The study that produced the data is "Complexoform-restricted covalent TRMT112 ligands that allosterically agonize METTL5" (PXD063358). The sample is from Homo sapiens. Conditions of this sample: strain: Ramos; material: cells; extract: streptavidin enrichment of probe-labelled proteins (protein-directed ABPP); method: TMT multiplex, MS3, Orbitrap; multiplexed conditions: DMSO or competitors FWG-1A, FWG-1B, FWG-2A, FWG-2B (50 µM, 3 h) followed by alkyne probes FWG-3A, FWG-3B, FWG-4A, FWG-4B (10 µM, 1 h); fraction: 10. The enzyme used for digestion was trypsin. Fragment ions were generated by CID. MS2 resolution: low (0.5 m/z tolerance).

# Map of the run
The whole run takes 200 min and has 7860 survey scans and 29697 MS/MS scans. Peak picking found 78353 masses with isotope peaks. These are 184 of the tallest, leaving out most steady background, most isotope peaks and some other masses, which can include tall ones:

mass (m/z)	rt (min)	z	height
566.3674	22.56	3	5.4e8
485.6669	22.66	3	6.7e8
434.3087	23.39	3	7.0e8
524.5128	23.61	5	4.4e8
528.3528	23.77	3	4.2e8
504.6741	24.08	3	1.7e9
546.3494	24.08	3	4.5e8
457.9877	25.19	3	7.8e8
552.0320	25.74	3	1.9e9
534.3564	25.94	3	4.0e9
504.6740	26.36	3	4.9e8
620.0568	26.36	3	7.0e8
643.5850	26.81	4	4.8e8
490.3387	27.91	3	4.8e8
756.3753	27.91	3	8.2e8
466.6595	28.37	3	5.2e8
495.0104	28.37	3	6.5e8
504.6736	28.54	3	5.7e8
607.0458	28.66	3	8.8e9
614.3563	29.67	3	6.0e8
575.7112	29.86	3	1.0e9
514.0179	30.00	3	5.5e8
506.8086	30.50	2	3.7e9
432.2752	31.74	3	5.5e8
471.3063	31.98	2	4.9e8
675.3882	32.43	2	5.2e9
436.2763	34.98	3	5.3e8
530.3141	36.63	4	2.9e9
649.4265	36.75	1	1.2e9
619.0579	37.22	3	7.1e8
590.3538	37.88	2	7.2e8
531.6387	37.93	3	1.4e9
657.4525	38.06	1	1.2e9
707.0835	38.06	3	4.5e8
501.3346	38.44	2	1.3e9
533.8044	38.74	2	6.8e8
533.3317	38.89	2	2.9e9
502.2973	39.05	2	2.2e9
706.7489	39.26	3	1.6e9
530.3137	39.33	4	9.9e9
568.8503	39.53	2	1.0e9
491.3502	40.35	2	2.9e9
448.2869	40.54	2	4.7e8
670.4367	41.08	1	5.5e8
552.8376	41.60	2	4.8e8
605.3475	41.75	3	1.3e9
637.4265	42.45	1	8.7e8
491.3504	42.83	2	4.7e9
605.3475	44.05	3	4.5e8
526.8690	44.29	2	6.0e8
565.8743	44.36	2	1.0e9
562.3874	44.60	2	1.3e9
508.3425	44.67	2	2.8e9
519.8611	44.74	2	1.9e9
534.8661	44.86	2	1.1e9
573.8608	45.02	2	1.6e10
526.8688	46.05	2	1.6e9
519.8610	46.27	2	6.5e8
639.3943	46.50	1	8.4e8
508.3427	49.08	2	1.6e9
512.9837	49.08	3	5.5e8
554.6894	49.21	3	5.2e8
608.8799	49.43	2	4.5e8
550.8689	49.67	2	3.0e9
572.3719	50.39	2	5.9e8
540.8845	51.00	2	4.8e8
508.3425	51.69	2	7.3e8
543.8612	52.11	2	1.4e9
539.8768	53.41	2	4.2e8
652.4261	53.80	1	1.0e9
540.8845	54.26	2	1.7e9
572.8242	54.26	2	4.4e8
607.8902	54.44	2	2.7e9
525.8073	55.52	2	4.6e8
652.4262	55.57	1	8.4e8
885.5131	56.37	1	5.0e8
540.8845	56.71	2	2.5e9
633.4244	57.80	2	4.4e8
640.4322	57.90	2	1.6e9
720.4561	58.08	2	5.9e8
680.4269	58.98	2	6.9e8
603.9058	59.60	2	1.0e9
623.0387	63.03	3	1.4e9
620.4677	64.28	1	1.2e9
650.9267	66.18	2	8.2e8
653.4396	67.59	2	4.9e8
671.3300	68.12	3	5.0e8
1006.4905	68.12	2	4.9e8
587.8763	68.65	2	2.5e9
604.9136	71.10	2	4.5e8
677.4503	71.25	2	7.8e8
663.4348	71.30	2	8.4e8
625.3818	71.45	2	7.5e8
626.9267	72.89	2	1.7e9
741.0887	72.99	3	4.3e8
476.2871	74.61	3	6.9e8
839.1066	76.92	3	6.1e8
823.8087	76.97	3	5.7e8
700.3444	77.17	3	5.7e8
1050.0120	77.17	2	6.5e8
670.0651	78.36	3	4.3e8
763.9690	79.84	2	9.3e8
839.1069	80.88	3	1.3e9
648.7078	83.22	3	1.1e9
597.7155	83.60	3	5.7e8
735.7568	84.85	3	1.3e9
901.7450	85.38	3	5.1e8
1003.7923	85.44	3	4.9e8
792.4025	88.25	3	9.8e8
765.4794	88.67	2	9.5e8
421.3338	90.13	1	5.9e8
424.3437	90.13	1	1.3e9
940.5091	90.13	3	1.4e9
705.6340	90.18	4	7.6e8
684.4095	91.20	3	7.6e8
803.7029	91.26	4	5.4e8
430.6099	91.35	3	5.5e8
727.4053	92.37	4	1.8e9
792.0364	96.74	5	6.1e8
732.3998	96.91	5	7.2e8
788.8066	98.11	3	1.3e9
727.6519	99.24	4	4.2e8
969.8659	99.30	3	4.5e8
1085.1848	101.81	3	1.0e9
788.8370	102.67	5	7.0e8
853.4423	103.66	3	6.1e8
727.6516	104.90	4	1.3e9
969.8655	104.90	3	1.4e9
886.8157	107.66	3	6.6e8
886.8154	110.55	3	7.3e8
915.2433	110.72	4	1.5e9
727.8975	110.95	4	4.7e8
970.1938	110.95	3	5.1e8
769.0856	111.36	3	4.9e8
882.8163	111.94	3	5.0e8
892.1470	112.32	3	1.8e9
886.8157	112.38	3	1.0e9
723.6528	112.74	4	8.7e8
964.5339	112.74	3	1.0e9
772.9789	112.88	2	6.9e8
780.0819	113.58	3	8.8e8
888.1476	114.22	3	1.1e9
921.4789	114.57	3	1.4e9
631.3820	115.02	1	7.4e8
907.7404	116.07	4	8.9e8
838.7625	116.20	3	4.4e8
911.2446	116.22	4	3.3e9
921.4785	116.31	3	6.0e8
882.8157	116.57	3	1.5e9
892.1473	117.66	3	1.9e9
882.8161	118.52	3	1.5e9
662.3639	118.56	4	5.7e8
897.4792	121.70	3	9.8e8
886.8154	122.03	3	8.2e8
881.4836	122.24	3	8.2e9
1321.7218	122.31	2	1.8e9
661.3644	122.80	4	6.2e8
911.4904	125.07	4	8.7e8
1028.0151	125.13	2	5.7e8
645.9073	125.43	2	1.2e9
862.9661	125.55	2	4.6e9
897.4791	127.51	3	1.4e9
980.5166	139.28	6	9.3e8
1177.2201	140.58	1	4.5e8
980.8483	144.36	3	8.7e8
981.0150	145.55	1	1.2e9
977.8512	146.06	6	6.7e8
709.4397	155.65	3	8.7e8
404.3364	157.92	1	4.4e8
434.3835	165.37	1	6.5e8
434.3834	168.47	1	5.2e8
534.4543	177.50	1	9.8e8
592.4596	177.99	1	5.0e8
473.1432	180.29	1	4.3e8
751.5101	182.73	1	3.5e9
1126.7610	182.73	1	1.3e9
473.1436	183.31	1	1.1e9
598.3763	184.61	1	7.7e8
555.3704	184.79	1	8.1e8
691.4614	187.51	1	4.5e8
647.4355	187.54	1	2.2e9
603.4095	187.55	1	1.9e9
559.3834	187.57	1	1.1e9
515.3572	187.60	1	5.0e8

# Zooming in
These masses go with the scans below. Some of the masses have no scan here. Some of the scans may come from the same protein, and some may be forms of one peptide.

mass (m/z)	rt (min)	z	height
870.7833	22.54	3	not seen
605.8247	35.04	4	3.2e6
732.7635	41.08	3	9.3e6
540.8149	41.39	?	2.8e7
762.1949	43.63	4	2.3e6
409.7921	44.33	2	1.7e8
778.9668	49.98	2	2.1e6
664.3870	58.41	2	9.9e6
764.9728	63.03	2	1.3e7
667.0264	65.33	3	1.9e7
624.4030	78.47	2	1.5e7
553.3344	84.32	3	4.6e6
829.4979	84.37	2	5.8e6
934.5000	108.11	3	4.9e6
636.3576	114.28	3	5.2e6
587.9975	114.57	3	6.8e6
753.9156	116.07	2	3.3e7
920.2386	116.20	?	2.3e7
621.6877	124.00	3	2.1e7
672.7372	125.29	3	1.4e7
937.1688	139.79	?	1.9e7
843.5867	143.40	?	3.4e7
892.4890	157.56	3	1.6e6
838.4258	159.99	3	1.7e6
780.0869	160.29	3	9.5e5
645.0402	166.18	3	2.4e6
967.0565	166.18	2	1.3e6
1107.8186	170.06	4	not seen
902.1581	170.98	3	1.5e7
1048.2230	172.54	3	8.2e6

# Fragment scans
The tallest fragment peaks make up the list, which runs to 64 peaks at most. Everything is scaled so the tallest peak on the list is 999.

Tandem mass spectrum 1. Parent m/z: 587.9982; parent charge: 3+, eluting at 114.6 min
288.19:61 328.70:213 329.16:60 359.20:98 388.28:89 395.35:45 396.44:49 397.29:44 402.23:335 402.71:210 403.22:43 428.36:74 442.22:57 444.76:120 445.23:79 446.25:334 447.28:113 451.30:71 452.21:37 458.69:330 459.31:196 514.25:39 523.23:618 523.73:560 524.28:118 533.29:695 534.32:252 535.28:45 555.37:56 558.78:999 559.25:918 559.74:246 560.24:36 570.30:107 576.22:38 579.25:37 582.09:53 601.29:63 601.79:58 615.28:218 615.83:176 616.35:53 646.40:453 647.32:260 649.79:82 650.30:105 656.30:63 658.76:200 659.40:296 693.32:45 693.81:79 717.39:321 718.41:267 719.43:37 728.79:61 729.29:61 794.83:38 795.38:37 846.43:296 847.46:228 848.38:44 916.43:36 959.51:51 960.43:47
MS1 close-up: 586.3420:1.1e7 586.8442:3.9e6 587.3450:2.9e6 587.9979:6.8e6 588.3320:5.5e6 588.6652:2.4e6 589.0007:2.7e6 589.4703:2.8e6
Rank 1: (+304.21)-HVDFLEAISSALR, confident
Fragment ions:
- 558.78: b7²⁺
- 533.29: y5
- 523.23: b6²⁺
- 646.40: y6
- 402.23: b4²⁺
- 446.25: y4
- 458.69: b5²⁺
- 717.39: y7
- 846.43: y8
- 534.32: y5 isotope
- 615.28: b8²⁺
- 328.70: b3²⁺
- 658.76: b9²⁺
- 447.28: y4 isotope
- 359.20: y3
- 649.79: b9-H2O²⁺
- 656.30: b3
- 288.19: y2
- 442.22: b1
- 959.51: y9
- 916.43: b5

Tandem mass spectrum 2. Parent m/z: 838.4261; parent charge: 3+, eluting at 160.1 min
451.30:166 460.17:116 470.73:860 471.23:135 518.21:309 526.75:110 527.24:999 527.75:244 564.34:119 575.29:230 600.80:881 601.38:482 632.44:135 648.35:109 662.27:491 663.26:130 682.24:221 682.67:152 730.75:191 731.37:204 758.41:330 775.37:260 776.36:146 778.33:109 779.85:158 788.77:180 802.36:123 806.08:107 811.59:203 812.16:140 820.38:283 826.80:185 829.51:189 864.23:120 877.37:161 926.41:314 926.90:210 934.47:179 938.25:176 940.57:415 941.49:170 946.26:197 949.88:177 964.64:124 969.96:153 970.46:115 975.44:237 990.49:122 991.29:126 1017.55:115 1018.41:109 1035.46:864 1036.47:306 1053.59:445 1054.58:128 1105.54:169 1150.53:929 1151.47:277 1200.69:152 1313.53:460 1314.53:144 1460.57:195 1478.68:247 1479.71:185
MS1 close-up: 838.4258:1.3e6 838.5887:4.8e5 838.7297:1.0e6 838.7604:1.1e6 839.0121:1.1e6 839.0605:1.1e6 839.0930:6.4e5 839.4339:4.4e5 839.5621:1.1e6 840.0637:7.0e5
Rank 1: (+304.21)-AFGFNVLFYDPYLSDGVER, confident
Fragment ions:
- 527.24: b7²⁺
- 1150.53: y10
- 600.80: b8²⁺
- 1035.46: y9
- 470.73: b6²⁺
- 662.27: y6
- 1313.53: y11
- 1053.59: b7
- 940.57: b6
- 926.41: b13²⁺
- 518.21: y9²⁺
- 1036.47: y9 isotope
- 1151.47: y10 isotope
- 775.37: y7
- 1478.68: b10
- 575.29: y5
- 1460.57: y12
- 1479.71: b10 isotope
- 941.49: b6 isotope
- 1105.54: b17²⁺
- 969.96: b14²⁺
- 682.67: b9²⁺
- 1200.69: b8
- 776.36: y7 isotope
- 1314.53: y11 isotope
- 663.26: y6 isotope
- 1054.58: b7 isotope
- 460.17: y4

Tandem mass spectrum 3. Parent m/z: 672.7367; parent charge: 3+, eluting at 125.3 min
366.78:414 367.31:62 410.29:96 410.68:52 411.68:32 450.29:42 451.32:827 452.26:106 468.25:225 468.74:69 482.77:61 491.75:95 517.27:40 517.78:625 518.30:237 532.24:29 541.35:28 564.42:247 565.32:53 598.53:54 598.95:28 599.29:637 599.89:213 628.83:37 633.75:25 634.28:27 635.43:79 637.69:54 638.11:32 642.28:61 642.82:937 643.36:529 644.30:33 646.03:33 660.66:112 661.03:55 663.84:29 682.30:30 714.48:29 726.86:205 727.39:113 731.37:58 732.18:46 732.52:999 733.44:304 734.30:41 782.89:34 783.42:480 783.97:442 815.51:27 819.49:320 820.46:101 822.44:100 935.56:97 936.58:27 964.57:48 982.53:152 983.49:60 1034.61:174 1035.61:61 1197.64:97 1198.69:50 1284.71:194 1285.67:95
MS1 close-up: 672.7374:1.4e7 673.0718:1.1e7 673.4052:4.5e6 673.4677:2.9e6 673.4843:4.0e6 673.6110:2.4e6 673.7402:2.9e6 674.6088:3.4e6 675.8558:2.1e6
Rank 1: (+304.21)-GLAFELVYSPAIK(+304.21), confident
Fragment ions:
- 732.52: y4
- 642.82: b9²⁺
- 451.32: y1
- 599.29: b8²⁺
- 517.78: b7²⁺
- 783.42: b12²⁺
- 366.78: y4²⁺
- 819.49: y5
- 733.44: y4 isotope
- 564.42: y2
- 468.25: b6²⁺
- 726.86: b11²⁺
- 1284.71: b9
- 1034.61: b7
- 982.53: y6
- 452.26: y1 isotope
- 820.46: y5 isotope
- 822.44: b5
- 935.56: b6
- 1197.64: b8
- 410.29: y5²⁺
- 1285.67: b9 isotope
- 491.75: y6²⁺
- 635.43: y3
- 1035.61: b7 isotope
- 983.49: y6 isotope
- 565.32: y2 isotope
- 1198.69: b8 isotope
- 964.57: y6-H2O
- 714.48: y4-H2O
- 541.35: y7²⁺
- 936.58: b6 isotope

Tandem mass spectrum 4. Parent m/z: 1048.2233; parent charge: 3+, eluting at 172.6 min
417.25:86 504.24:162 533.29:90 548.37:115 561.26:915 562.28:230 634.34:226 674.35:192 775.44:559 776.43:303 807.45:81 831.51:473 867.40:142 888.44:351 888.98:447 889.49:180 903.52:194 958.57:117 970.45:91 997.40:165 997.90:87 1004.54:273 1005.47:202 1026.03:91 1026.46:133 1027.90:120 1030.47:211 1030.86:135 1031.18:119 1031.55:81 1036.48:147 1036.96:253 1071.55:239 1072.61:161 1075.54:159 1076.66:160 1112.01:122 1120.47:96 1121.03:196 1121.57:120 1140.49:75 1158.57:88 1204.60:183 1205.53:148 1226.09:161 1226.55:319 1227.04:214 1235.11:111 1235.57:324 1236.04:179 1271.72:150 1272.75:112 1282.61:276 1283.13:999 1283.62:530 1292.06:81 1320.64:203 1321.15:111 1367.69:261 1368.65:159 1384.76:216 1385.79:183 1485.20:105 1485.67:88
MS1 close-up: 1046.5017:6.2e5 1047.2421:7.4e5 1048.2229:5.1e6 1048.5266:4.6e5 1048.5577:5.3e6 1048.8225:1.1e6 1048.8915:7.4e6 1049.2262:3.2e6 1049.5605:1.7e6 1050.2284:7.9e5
Rank 1: (+304.21)-DITPNLLSLLNNYYEATQTIGSEIR, confident
Fragment ions:
- 561.26: y5
- 775.44: y7
- 888.98: b13²⁺
- 1235.57: b19²⁺
- 776.43: y7 isotope
- 1282.61: b20-H2O²⁺
- 1004.54: y9
- 1367.69: y12
- 1036.96: y18²⁺
- 1071.55: b7
- 562.28: y5 isotope
- 634.34: b3
- 1384.76: b10
- 1320.64: b21²⁺
- 1005.47: y9 isotope
- 1121.03: b17²⁺
- 903.52: y8
- 674.35: y6
- 1204.60: y11
- 1385.79: b10 isotope
- 504.24: y4
- 1072.61: b7 isotope
- 1226.09: b19-H2O²⁺
- 1075.54: y10
- 1368.65: y12 isotope
- 1271.72: b9
- 1205.53: y11 isotope
- 958.57: b6
- 1272.75: b9 isotope
- 1485.20: b24²⁺
- 533.29: b2
- 1158.57: b8
- 417.25: y3
- 807.45: b12²⁺

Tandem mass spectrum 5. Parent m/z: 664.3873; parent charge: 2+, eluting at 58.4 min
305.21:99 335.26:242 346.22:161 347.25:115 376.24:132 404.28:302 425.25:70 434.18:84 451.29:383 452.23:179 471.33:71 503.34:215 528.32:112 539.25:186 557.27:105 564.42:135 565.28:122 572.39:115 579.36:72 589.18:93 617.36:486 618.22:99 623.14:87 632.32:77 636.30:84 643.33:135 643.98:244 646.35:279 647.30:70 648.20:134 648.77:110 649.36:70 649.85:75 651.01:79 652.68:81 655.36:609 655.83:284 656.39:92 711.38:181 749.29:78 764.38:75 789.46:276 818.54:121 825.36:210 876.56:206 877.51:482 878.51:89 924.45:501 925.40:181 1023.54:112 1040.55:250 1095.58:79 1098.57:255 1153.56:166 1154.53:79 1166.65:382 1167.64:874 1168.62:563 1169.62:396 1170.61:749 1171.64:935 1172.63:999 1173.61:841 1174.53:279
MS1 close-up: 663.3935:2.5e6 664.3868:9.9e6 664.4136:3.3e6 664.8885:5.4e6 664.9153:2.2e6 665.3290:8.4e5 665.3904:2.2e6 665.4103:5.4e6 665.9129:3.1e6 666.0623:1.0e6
Rank 1: (+304.21)-VVNPYYLR, confident
Fragment ions:
- 655.36: parent-H2O²⁺
- 924.45: y7
- 617.36: b3
- 877.51: b5
- 451.29: y3
- 404.28: b1
- 1040.55: b6
- 503.34: b2
- 825.36: y6
- 711.38: y5
- 925.40: y7 isotope
- 1153.56: b7
- 376.24: a1
- 1023.54: b6-NH3
- 618.22: b3 isotope
- 878.51: b5 isotope
- 434.18: y3-NH3
- 1154.53: b7 isotope

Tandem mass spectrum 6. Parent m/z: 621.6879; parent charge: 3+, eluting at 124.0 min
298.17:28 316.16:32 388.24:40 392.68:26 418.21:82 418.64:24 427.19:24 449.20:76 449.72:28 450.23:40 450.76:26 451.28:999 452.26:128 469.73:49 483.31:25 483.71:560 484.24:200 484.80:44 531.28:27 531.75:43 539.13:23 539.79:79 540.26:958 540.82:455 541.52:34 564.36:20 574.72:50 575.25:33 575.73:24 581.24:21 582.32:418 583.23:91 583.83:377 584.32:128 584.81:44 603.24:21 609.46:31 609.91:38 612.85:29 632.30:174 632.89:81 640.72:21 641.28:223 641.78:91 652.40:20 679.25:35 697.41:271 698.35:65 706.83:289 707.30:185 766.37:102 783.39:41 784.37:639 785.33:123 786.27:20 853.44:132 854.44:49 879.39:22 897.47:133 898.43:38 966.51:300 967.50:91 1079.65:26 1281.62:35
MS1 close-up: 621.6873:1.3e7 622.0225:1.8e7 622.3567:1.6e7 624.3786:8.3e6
Rank 1: (+304.21)-ISFSNIISDMK(+304.21), confident
Fragment ions:
- 451.28: y1
- 540.26: b7²⁺
- 784.37: y4
- 483.71: b6²⁺
- 582.32: y2
- 583.83: b8²⁺
- 966.51: b6
- 706.83: b10²⁺
- 697.41: y3
- 641.28: b9²⁺
- 632.30: b9-H2O²⁺
- 897.47: y5
- 853.44: b5
- 452.26: y1 isotope
- 785.33: y4 isotope
- 766.37: y4-H2O
- 967.50: b6 isotope
- 583.23: y2 isotope
- 418.21: b1 or b5-H2O²⁺
- 449.20: y5²⁺
- 698.35: y3 isotope
- 854.44: b5 isotope
- 898.43: y5 isotope
- 1281.62: b9
- 531.28: b7-H2O²⁺
- 392.68: y4²⁺
- 1079.65: b7
- 427.19: b5²⁺
- 564.36: y2-H2O
- 652.40: b3

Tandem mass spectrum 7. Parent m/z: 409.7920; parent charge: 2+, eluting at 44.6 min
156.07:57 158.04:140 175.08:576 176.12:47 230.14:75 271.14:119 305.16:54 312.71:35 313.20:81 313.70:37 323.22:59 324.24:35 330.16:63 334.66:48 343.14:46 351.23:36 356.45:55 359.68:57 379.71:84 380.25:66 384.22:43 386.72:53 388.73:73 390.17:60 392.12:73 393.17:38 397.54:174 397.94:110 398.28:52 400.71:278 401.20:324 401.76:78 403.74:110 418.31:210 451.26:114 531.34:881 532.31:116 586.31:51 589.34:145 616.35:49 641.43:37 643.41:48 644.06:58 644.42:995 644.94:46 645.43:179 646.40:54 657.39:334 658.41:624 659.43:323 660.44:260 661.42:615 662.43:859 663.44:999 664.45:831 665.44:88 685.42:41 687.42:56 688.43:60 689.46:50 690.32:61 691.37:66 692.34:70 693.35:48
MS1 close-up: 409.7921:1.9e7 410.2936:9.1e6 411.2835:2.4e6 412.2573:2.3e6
Rank 1: no peptide assigned

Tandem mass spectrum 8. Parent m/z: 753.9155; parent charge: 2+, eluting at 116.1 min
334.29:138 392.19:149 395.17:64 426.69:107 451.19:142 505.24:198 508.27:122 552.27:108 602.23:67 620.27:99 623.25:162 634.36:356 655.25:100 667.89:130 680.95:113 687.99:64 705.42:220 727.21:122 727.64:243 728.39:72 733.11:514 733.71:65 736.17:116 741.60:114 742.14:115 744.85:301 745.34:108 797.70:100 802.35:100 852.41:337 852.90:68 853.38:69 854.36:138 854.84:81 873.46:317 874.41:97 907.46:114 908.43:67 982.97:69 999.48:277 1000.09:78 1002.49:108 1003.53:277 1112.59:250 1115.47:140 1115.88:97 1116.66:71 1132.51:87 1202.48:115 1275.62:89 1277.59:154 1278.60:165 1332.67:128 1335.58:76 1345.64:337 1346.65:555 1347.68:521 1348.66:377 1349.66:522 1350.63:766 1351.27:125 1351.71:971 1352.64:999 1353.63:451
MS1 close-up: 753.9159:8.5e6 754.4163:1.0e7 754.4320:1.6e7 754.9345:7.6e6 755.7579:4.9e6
Rank 1: (+304.21)-SLEAFFLYGR, confident
Fragment ions:
- 634.36: b3
- 852.41: b5
- 873.46: y7
- 744.85: parent-H2O²⁺
- 999.48: b6
- 1112.59: b7
- 705.42: b4
- 505.24: b2
- 392.19: b1
- 1115.47: y9
- 1332.67: b9
- 508.27: y4
- 1002.49: y8
- 655.25: y5
- 802.35: y6
- 874.41: y7 isotope
- 1275.62: b8
- 395.17: y3

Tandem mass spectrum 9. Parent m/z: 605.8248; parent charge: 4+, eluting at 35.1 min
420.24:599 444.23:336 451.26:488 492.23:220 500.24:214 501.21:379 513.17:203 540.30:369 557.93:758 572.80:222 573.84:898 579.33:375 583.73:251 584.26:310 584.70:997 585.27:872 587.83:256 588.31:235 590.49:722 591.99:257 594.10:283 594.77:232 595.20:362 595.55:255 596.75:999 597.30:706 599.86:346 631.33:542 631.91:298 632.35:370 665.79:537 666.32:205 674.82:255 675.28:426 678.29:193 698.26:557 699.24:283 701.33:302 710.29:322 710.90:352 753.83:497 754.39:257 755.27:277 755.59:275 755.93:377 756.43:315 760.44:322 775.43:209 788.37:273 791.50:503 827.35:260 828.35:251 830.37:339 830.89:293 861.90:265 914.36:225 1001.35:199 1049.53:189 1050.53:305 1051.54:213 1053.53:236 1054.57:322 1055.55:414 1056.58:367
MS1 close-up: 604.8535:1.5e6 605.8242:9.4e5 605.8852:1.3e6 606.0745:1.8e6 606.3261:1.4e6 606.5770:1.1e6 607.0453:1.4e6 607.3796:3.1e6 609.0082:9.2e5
Rank 1: (+304.21)-K(+304.21)YTLFSASSEGQNHSR, confident
Fragment ions:
- 557.93: b4²⁺
- 698.26: y6
- 753.83: b8²⁺
- 501.21: y9²⁺
- 710.29: y13²⁺
- 699.24: y6 isotope
- 861.90: b10²⁺
- 827.35: y7
- 914.36: y8
- 513.17: y4
- 1001.35: y9

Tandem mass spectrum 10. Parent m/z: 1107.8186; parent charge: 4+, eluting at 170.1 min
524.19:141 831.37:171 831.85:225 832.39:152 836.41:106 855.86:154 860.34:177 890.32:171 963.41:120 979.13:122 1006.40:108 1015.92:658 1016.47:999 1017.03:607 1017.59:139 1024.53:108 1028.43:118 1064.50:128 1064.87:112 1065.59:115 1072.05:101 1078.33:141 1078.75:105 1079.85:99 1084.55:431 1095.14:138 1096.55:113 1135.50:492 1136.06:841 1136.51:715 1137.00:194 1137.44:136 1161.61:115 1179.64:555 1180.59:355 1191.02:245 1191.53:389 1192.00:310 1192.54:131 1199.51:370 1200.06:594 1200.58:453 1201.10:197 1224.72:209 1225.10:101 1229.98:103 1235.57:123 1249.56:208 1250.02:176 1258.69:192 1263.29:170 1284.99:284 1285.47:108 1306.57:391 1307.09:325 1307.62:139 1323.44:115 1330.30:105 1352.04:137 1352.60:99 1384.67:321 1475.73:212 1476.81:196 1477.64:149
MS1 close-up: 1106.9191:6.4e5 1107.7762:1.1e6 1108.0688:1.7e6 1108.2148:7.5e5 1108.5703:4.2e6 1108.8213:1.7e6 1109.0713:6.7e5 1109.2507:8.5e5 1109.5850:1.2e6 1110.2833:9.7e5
Rank 1: (+304.21)-ALEAFDLDPAQWGVNVQPYSGSPANLAVYTALLQPHDR, fairly confident
Fragment ions:
- 1136.06: y21²⁺
- 1200.06: y22²⁺
- 1179.64: b8
- 1306.57: y24²⁺
- 1180.59: b8 isotope
- 1384.67: y26²⁺
- 1475.73: b11
- 1249.56: y23²⁺
- 1476.81: b11 isotope
- 1258.69: b9-H2O
- 524.19: y4
- 1064.50: b7
- 1161.61: b8-H2O
- 836.41: b5

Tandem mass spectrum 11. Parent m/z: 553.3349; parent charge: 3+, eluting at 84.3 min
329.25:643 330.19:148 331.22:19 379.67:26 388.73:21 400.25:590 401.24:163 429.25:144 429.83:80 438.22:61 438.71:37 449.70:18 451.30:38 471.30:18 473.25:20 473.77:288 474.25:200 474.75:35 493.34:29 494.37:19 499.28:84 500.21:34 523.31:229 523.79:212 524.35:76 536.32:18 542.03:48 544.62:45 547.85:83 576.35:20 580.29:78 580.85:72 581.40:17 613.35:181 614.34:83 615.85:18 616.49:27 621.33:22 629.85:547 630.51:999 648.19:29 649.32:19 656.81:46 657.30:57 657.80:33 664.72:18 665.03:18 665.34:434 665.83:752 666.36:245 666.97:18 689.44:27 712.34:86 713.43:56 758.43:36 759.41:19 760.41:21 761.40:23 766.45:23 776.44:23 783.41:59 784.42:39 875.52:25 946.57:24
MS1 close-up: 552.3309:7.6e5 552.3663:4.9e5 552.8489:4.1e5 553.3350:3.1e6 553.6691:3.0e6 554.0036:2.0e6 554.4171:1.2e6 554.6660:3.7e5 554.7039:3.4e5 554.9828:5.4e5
Rank 1: (+304.21)-SLALSVAVNVAPGR, confident
Fragment ions:
- 665.83: b11²⁺
- 329.25: y3
- 400.25: y4
- 629.85: b10²⁺
- 473.77: b7²⁺
- 523.31: b8²⁺
- 613.35: y6
- 401.24: y4 isotope
- 712.34: y7
- 499.28: y5
- 614.34: y6 isotope
- 783.41: y8
- 542.03: y11²⁺
- 784.42: y8 isotope
- 758.43: b5-H2O
- 500.21: y5 isotope
- 689.44: b4
- 875.52: b6
- 946.57: b7
- 776.44: b5
- 766.45: y8-NH3
- 576.35: b3
- 759.41: b5-H2O isotope

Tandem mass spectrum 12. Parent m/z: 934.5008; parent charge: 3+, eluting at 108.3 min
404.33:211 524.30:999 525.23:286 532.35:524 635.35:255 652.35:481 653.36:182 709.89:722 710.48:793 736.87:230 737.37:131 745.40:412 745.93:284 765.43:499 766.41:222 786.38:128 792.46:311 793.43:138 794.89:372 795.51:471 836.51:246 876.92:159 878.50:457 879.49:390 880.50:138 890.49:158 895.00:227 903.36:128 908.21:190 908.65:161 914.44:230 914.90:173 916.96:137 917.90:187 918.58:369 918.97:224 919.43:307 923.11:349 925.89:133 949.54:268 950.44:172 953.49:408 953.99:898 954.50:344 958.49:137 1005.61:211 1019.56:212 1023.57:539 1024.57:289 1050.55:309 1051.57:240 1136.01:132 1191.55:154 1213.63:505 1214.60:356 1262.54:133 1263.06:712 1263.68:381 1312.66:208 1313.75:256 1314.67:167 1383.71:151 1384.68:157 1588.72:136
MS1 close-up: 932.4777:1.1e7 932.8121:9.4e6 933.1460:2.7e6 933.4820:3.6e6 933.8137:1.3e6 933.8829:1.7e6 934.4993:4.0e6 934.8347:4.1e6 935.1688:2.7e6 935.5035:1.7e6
Rank 1: (+304.21)-VQPYSGSPANLAVYTALLQPHDR, confident
Fragment ions:
- 524.30: y4
- 709.89: b11²⁺
- 1023.57: b7
- 532.35: b2
- 1213.63: y10
- 765.43: y6
- 652.35: y5
- 878.50: y7
- 745.40: b12²⁺
- 794.89: b13²⁺
- 1214.60: y10 isotope
- 792.46: b4
- 1050.55: y9
- 1024.57: b7 isotope
- 525.23: y4 isotope
- 949.54: y8
- 1051.57: y9 isotope
- 766.41: y6 isotope
- 1005.61: y19²⁺ or b7-H2O
- 404.33: b1
- 1312.66: y11
- 653.36: y5 isotope
- 950.44: y8 isotope
- 1384.68: y12 isotope
- 1191.55: b9
- 1383.71: y12
- 793.43: b4 isotope
- 1136.01: y21²⁺

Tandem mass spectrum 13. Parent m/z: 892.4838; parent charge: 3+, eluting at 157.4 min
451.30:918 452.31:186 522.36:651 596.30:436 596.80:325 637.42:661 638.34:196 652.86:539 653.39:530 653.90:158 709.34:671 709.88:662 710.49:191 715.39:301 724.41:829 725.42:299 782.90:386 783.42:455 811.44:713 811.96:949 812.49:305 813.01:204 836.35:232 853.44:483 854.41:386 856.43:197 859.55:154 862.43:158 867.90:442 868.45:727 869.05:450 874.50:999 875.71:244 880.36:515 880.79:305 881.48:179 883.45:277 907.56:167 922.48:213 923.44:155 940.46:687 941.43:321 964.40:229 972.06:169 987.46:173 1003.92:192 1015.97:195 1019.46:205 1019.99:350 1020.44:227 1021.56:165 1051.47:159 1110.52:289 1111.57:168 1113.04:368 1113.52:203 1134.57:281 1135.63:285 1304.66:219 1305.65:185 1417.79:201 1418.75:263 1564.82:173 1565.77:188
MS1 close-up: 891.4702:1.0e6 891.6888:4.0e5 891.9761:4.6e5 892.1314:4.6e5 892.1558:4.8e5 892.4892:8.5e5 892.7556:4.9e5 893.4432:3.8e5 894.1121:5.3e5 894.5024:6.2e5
Rank 1: (+304.21)-GPYDVAN(+0.98)LGLLFGLSESDAK(+304.21), tentative
Fragment ions:
- 811.96: b13²⁺
- 451.30: y1
- 724.41: y4
- 868.45: b14²⁺
- 940.46: y6
- 709.88: b11²⁺
- 637.42: y3
- 522.36: y2
- 653.39: b10²⁺
- 853.44: y5
- 783.42: b12²⁺
- 1113.04: b19²⁺
- 1019.99: b17²⁺
- 941.43: y6 isotope
- 725.42: y4 isotope
- 1110.52: y8
- 1135.63: b8
- 1418.75: b11
- 836.35: b5
- 922.48: y6-H2O
- 638.34: y3 isotope
- 1565.77: b12
- 452.31: y1 isotope
- 1111.57: y8 isotope
- 907.56: b6
- 859.55: b14-H2O²⁺

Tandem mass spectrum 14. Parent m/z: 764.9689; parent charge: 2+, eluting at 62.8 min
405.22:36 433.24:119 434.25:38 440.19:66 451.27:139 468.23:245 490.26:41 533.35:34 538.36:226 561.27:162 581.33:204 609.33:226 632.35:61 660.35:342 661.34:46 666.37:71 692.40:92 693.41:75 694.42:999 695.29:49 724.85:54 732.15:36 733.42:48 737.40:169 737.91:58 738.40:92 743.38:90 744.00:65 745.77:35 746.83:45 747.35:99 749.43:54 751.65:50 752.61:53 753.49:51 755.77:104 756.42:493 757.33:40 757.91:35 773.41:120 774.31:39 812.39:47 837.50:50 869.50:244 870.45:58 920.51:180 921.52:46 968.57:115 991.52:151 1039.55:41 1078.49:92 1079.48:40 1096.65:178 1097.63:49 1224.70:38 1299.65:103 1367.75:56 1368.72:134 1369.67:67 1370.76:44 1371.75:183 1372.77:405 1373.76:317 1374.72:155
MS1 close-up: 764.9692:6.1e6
Rank 1: (+304.21)-QGAVLFASK(+304.21), confident
Fragment ions:
- 756.42: y4
- 660.35: b4
- 869.50: y5
- 538.36: y2
- 609.33: y3
- 920.51: b6
- 1096.65: y8
- 561.27: b3
- 991.52: b7
- 451.27: y1
- 773.41: b5
- 433.24: b1
- 968.57: y6
- 755.77: parent-H2O²⁺
- 1078.49: b8
- 632.35: a4
- 870.45: y5 isotope
- 1097.63: y8 isotope
- 921.52: b6 isotope
- 661.34: b4 isotope
- 490.26: b2
- 1039.55: y7
- 1079.48: b8 isotope
- 757.33: y4 isotope
- 774.31: b5 isotope
- 405.22: a1
- 533.35: a3

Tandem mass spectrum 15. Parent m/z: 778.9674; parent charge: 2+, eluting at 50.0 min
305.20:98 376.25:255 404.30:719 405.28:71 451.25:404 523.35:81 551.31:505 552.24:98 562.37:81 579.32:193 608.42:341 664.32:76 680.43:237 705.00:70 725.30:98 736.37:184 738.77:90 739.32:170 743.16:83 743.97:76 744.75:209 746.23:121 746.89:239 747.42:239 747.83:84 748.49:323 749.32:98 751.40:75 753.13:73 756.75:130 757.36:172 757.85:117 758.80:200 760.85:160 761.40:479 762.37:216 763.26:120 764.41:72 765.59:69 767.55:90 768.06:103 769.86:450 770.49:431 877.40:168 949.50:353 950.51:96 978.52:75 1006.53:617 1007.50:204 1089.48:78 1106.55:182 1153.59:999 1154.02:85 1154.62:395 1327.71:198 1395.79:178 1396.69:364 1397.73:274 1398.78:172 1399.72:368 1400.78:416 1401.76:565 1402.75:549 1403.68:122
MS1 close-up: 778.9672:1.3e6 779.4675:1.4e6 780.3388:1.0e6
Rank 1: (+304.21)-VFGPATTQK(+304.21), confident
Fragment ions:
- 1153.59: y8
- 404.30: b1
- 1006.53: y7
- 551.31: b2
- 769.86: parent-H2O²⁺
- 451.25: y1
- 949.50: y6
- 608.42: b3
- 376.25: a1
- 680.43: y3
- 1007.50: y7 isotope
- 579.32: y2
- 1106.55: b8
- 877.40: b6
- 552.24: b2 isotope
- 950.51: y6 isotope
- 562.37: y2-NH3
- 523.35: a2
- 1089.48: b8-NH3
- 978.52: b7
- 405.28: b1 isotope

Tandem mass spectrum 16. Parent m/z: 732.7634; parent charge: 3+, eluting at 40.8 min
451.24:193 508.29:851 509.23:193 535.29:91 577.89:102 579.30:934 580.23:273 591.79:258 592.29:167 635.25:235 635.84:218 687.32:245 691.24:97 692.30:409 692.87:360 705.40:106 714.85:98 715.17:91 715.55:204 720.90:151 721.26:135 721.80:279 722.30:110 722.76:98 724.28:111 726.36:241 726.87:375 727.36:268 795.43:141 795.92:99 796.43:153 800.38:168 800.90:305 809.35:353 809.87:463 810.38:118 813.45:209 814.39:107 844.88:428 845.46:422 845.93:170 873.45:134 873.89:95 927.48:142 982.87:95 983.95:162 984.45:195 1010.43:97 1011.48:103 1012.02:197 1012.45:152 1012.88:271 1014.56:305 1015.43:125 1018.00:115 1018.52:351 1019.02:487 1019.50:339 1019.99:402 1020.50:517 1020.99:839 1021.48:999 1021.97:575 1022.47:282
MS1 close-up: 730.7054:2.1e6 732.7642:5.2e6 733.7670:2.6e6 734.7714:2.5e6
Rank 1: (+304.21)-K(+304.21)TSSGLSNSFAGK(+304.21), confident
Fragment ions:
- 579.30: y3
- 508.29: y2
- 809.87: b10²⁺
- 844.88: b11²⁺
- 692.30: b8²⁺
- 1014.56: y7
- 580.23: y3 isotope
- 591.79: b6²⁺
- 726.36: y4
- 813.45: y5
- 451.24: y1
- 509.23: y2 isotope
- 927.48: y6
- 795.43: y5-H2O
- 873.45: b12²⁺
- 1015.43: y7 isotope
- 814.39: y5 isotope
- 535.29: b5²⁺

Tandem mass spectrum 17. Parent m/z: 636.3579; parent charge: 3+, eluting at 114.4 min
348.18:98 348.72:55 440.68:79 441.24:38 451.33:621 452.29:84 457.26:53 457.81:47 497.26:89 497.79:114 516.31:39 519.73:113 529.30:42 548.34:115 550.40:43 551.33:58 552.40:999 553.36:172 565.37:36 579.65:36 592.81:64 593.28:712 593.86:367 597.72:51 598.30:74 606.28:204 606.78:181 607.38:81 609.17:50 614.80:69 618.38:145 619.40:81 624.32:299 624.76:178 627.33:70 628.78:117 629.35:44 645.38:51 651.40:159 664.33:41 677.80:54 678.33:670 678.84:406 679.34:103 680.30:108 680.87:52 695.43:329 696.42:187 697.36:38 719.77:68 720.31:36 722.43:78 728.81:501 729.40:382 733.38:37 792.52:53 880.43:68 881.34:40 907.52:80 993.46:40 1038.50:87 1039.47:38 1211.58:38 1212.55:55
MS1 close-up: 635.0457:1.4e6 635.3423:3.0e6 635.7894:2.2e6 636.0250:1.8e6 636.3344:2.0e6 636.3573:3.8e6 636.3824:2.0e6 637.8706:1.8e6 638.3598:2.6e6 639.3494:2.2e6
Rank 1: (+304.21)-LNIFDMM(+15.99)AVTK(+304.21), confident
Fragment ions:
- 552.40: y2
- 593.28: b7²⁺
- 678.33: b9²⁺
- 451.33: y1
- 728.81: b10²⁺
- 553.36: y2 isotope
- 651.40: y3
- 628.78: b8²⁺
- 519.73: b6²⁺
- 1038.50: b6
- 452.29: y1 isotope
- 907.52: b5
- 722.43: y4
- 627.33: b3-H2O
- 792.52: b4
- 645.38: b3
- 1039.47: b6 isotope

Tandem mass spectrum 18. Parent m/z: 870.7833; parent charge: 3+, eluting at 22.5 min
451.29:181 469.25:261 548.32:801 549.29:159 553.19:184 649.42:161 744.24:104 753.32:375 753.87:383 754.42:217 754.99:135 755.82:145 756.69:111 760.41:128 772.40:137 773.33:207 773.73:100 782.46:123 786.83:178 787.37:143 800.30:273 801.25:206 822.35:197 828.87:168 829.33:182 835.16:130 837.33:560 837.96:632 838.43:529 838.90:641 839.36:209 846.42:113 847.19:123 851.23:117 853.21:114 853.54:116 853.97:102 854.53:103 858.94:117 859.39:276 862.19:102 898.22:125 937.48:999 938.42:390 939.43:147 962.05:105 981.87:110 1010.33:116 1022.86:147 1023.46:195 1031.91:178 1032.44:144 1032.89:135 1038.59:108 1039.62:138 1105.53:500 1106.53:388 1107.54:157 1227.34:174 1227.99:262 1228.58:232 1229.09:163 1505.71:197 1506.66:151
Rank 1: (+304.21)-SSSSFHPAPGNAQSSSQTPK(+304.21), fairly confident
Fragment ions:
- 937.48: b6
- 548.32: y2
- 837.33: y14²⁺
- 1105.53: b8
- 938.42: b6 isotope
- 1106.53: b8 isotope
- 753.87: y12²⁺
- 800.30: b5
- 469.25: b6²⁺
- 1505.71: y12
- 553.19: b8²⁺
- 451.29: y1
- 786.83: b13²⁺
- 1031.91: b18²⁺
- 649.42: y3
- 549.29: y2 isotope
- 1506.66: y12 isotope
- 1022.86: y17²⁺ or b18-H2O²⁺
- 772.40: a5
- 760.41: y4-NH3
- 846.42: y5-H2O
- 1038.59: y7

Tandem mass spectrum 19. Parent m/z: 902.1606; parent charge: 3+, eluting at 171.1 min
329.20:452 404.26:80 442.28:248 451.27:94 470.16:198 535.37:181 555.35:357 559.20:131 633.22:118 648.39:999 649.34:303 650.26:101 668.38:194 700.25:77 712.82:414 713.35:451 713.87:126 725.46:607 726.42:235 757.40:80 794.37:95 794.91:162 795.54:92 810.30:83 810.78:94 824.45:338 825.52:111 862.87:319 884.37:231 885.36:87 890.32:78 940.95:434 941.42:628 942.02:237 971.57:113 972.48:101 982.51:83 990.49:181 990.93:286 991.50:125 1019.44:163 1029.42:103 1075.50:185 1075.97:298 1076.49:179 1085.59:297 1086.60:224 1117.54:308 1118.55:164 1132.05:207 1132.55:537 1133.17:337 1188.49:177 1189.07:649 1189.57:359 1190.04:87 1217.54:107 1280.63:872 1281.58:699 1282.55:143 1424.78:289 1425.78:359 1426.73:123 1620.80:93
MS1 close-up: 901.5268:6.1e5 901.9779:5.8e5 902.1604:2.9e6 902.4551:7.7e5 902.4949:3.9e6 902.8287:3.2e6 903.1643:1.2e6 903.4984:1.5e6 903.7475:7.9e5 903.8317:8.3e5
Rank 1: (+304.21)-VMIPQDEYPEINFVGLLIGPR, confident
Fragment ions:
- 648.39: b3
- 1280.63: b8
- 1281.58: b8 isotope
- 1189.07: b18²⁺
- 941.42: b13²⁺
- 725.46: y7
- 1132.55: b17²⁺
- 329.20: y3
- 713.35: y13²⁺
- 555.35: y5
- 824.45: y8
- 1117.54: b7
- 649.34: b3 isotope
- 1085.59: y10 or y19²⁺
- 1424.78: y13
- 990.93: b14²⁺
- 442.28: y4
- 726.42: y7 isotope
- 668.38: y6
- 1075.50: b16²⁺
- 535.37: b2
- 1118.55: b7 isotope
- 794.91: y14²⁺
- 971.57: y9
- 825.52: y8 isotope
- 1217.54: b19²⁺
- 1029.42: y18²⁺
- 810.78: b11²⁺
- 404.26: b1

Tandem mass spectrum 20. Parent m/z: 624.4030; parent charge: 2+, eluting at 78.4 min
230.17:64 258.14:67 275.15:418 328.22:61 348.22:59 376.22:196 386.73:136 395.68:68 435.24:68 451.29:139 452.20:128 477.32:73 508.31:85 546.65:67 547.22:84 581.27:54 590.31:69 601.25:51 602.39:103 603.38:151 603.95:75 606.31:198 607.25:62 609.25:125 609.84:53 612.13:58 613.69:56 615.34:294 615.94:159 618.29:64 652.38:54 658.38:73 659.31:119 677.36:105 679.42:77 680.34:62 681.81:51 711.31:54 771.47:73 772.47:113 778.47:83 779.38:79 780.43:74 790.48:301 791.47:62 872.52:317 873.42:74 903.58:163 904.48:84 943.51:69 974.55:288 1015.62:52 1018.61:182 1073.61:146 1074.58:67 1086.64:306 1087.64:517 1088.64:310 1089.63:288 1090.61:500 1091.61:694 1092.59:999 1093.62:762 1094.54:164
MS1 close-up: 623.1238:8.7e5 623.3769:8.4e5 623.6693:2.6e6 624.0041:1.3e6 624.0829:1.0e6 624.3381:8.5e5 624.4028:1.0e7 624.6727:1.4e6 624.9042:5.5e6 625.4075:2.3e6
Rank 1: (+304.21)-ATLSILAVR, confident
Fragment ions:
- 872.52: y8
- 790.48: b5
- 615.34: parent-H2O²⁺
- 974.55: b7
- 376.22: b1
- 903.58: b6
- 1073.61: b8
- 386.73: y7²⁺
- 659.31: b4-H2O
- 772.47: b5-H2O
- 677.36: b4
- 904.48: b6 isotope
- 873.42: y8 isotope
- 477.32: b2
- 771.47: y7
- 658.38: y6
- 590.31: b3
- 1074.58: b8 isotope
- 791.47: b5 isotope
- 328.22: y3-NH3
- 348.22: a1

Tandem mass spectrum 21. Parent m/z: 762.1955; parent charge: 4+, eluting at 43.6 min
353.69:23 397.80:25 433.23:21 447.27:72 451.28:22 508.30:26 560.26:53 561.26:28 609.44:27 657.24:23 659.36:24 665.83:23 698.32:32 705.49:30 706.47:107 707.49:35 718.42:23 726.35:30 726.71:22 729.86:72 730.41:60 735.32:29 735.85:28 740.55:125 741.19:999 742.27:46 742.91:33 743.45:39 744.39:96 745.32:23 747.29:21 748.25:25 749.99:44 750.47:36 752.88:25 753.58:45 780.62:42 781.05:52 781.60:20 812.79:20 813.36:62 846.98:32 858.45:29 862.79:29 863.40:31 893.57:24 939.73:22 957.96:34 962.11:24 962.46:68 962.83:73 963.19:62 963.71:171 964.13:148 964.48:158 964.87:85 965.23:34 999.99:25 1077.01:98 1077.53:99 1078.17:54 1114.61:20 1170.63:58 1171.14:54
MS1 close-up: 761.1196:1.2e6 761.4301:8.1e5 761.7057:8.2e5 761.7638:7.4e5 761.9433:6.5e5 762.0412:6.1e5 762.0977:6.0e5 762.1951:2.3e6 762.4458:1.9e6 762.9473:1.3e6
Rank 1: (+304.21)-GK(+304.21)VPGPGEGQQRPSSVGLPTGK(+304.21), fairly confident
Fragment ions:
- 706.47: y4
- 1077.53: y19²⁺
- 707.49: y4 isotope
- 609.44: y3
- 508.30: y2
- 893.57: b3
- 451.28: y1

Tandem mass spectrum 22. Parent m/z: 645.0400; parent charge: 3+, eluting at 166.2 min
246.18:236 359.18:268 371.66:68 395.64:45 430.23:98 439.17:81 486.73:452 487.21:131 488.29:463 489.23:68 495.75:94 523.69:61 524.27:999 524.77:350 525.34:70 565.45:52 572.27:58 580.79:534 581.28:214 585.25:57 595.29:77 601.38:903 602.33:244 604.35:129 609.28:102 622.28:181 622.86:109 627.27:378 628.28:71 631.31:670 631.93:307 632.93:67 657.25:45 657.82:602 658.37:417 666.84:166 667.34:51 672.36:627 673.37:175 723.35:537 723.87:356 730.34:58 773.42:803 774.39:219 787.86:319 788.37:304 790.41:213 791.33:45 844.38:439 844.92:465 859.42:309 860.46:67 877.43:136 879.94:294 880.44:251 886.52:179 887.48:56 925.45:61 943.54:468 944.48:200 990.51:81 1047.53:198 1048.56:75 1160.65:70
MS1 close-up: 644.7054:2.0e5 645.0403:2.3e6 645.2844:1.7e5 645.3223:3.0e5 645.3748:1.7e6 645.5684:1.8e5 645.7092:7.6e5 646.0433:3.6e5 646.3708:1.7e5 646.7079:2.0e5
Rank 1: (+304.21)-ADIWSLGITAIELAR, confident
Fragment ions:
- 524.27: b7²⁺
- 601.38: y5
- 773.42: y7
- 631.31: b9²⁺
- 672.36: y6
- 657.82: b10-H2O²⁺
- 723.35: b11²⁺
- 580.79: b8²⁺
- 943.54: y9
- 844.92: b13²⁺
- 488.29: y4
- 787.86: b12²⁺
- 859.42: b5-H2O
- 879.94: b14²⁺
- 359.18: y3
- 602.33: y5 isotope
- 246.18: y2
- 774.39: y7 isotope
- 790.41: b4
- 944.48: y9 isotope
- 1047.53: b7
- 622.28: b9-H2O²⁺
- 886.52: y8
- 673.37: y6 isotope
- 666.84: b10²⁺
- 877.43: b5
- 604.35: b3
- 495.75: b6²⁺
- 439.17: b5²⁺
- 990.51: b6
- 1048.56: b7 isotope
- 1160.65: b8
- 489.23: y4 isotope
- 860.46: b5-H2O isotope
- 925.45: y9-H2O
- 887.48: y8 isotope
- 791.33: b4 isotope

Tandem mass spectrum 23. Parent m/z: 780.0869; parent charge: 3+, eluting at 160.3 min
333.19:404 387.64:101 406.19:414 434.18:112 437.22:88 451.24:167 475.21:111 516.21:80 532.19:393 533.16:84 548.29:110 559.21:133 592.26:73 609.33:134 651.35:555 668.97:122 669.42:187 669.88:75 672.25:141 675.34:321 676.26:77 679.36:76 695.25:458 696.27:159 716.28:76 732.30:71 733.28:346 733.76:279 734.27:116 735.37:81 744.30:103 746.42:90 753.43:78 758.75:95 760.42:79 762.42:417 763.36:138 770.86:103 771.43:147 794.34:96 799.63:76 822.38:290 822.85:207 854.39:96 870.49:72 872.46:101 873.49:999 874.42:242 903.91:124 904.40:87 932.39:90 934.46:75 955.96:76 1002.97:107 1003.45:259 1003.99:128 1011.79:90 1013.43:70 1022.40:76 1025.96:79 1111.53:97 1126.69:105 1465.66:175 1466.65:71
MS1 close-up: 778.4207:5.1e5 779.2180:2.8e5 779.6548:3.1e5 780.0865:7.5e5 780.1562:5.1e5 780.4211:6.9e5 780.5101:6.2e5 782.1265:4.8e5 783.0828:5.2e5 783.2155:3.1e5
Rank 1: (+304.21)-LEQVVPAFQDLVYGWNR, fairly confident
Fragment ions:
- 873.49: b5
- 695.25: y5
- 532.19: y4
- 733.28: y12²⁺
- 675.34: b3
- 822.38: b12²⁺
- 874.42: b5 isotope
- 1465.66: y12
- 696.27: y5 isotope
- 903.91: b13²⁺
- 475.21: y3
- 387.64: b4²⁺
- 794.34: y6
- 932.39: b14²⁺
- 746.42: a4
- 437.22: b5²⁺
- 533.16: y4 isotope
- 1025.96: b15²⁺
- 676.26: b3 isotope
- 1022.40: y8
- 716.28: b10²⁺
- 1466.65: y12 isotope

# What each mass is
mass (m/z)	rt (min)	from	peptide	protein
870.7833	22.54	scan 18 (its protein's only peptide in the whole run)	(+304.21)-SSSSFHPAPGNAQSSSQTPK(+304.21)	IL4R (rests on one peptide)
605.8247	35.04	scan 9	(+304.21)-K(+304.21)YTLFSASSEGQNHSR	GEMIN5
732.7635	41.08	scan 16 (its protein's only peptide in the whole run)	(+304.21)-K(+304.21)TSSGLSNSFAGK(+304.21)	SENP1 (rests on one peptide)
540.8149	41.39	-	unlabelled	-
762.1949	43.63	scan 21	(+304.21)-GK(+304.21)VPGPGEGQQRPSSVGLPTGK(+304.21)	DGKZ
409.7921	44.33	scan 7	unlabelled	-
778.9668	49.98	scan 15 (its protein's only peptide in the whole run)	(+304.21)-VFGPATTQK(+304.21)	KIF20B (rests on one peptide)
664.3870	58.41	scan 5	(+304.21)-VVNPYYLR	PRKAA1
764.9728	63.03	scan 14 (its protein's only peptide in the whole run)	(+304.21)-QGAVLFASK(+304.21)	WDR11 (rests on one peptide)
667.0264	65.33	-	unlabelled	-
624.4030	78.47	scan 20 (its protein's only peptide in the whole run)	(+304.21)-ATLSILAVR	ATP23 (rests on one peptide)
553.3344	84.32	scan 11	(+304.21)-SLALSVAVNVAPGR	GCN1
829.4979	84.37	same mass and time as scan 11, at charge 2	(+304.21)-SLALSVAVNVAPGR	GCN1
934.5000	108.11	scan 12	(+304.21)-VQPYSGSPANLAVYTALLQPHDR	SHMT2
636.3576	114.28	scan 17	(+304.21)-LNIFDMM(+15.99)AVTK(+304.21)	MRPS31
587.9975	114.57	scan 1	(+304.21)-HVDFLEAISSALR	HEATR3
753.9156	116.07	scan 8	(+304.21)-SLEAFFLYGR	GEMIN5
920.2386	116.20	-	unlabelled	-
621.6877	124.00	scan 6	(+304.21)-ISFSNIISDMK(+304.21)	MRPS31
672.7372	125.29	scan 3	(+304.21)-GLAFELVYSPAIK(+304.21)	RPP30
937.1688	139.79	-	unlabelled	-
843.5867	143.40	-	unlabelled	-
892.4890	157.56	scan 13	(+304.21)-GPYDVAN(+0.98)LGLLFGLSESDAK(+304.21) (only a guess)	RPP30, if the peptide is right
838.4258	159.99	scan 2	(+304.21)-AFGFNVLFYDPYLSDGVER	CTBP1
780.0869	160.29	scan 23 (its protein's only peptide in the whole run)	(+304.21)-LEQVVPAFQDLVYGWNR	EARS2 (rests on one peptide)
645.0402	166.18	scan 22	(+304.21)-ADIWSLGITAIELAR	STK24
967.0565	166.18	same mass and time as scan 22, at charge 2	(+304.21)-ADIWSLGITAIELAR	STK24
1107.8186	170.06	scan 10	(+304.21)-ALEAFDLDPAQWGVNVQPYSGSPANLAVYTALLQPHDR	SHMT2
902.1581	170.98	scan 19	(+304.21)-VMIPQDEYPEINFVGLLIGPR	SF1
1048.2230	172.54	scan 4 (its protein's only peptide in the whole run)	(+304.21)-DITPNLLSLLNNYYEATQTIGSEIR	APOL3 (rests on one peptide)

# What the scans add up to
- Scans 6 and 17: 2 peptides of Small ribosomal subunit protein mS31 (MRPS31, Q92665). These scans cover residues 199-209 and 256-266 of its 395 residues.
- Scans 8 and 9: 2 peptides of Gem-associated protein 5 (GEMIN5, Q8TEQ6). These scans cover residues 320-335 and 1275-1284 of its 1508 residues.
- Scans 10 and 12: 2 peptides of Serine hydroxymethyltransferase, mitochondrial (SHMT2, P34897). These scans cover residues 123-160 of its 504 residues.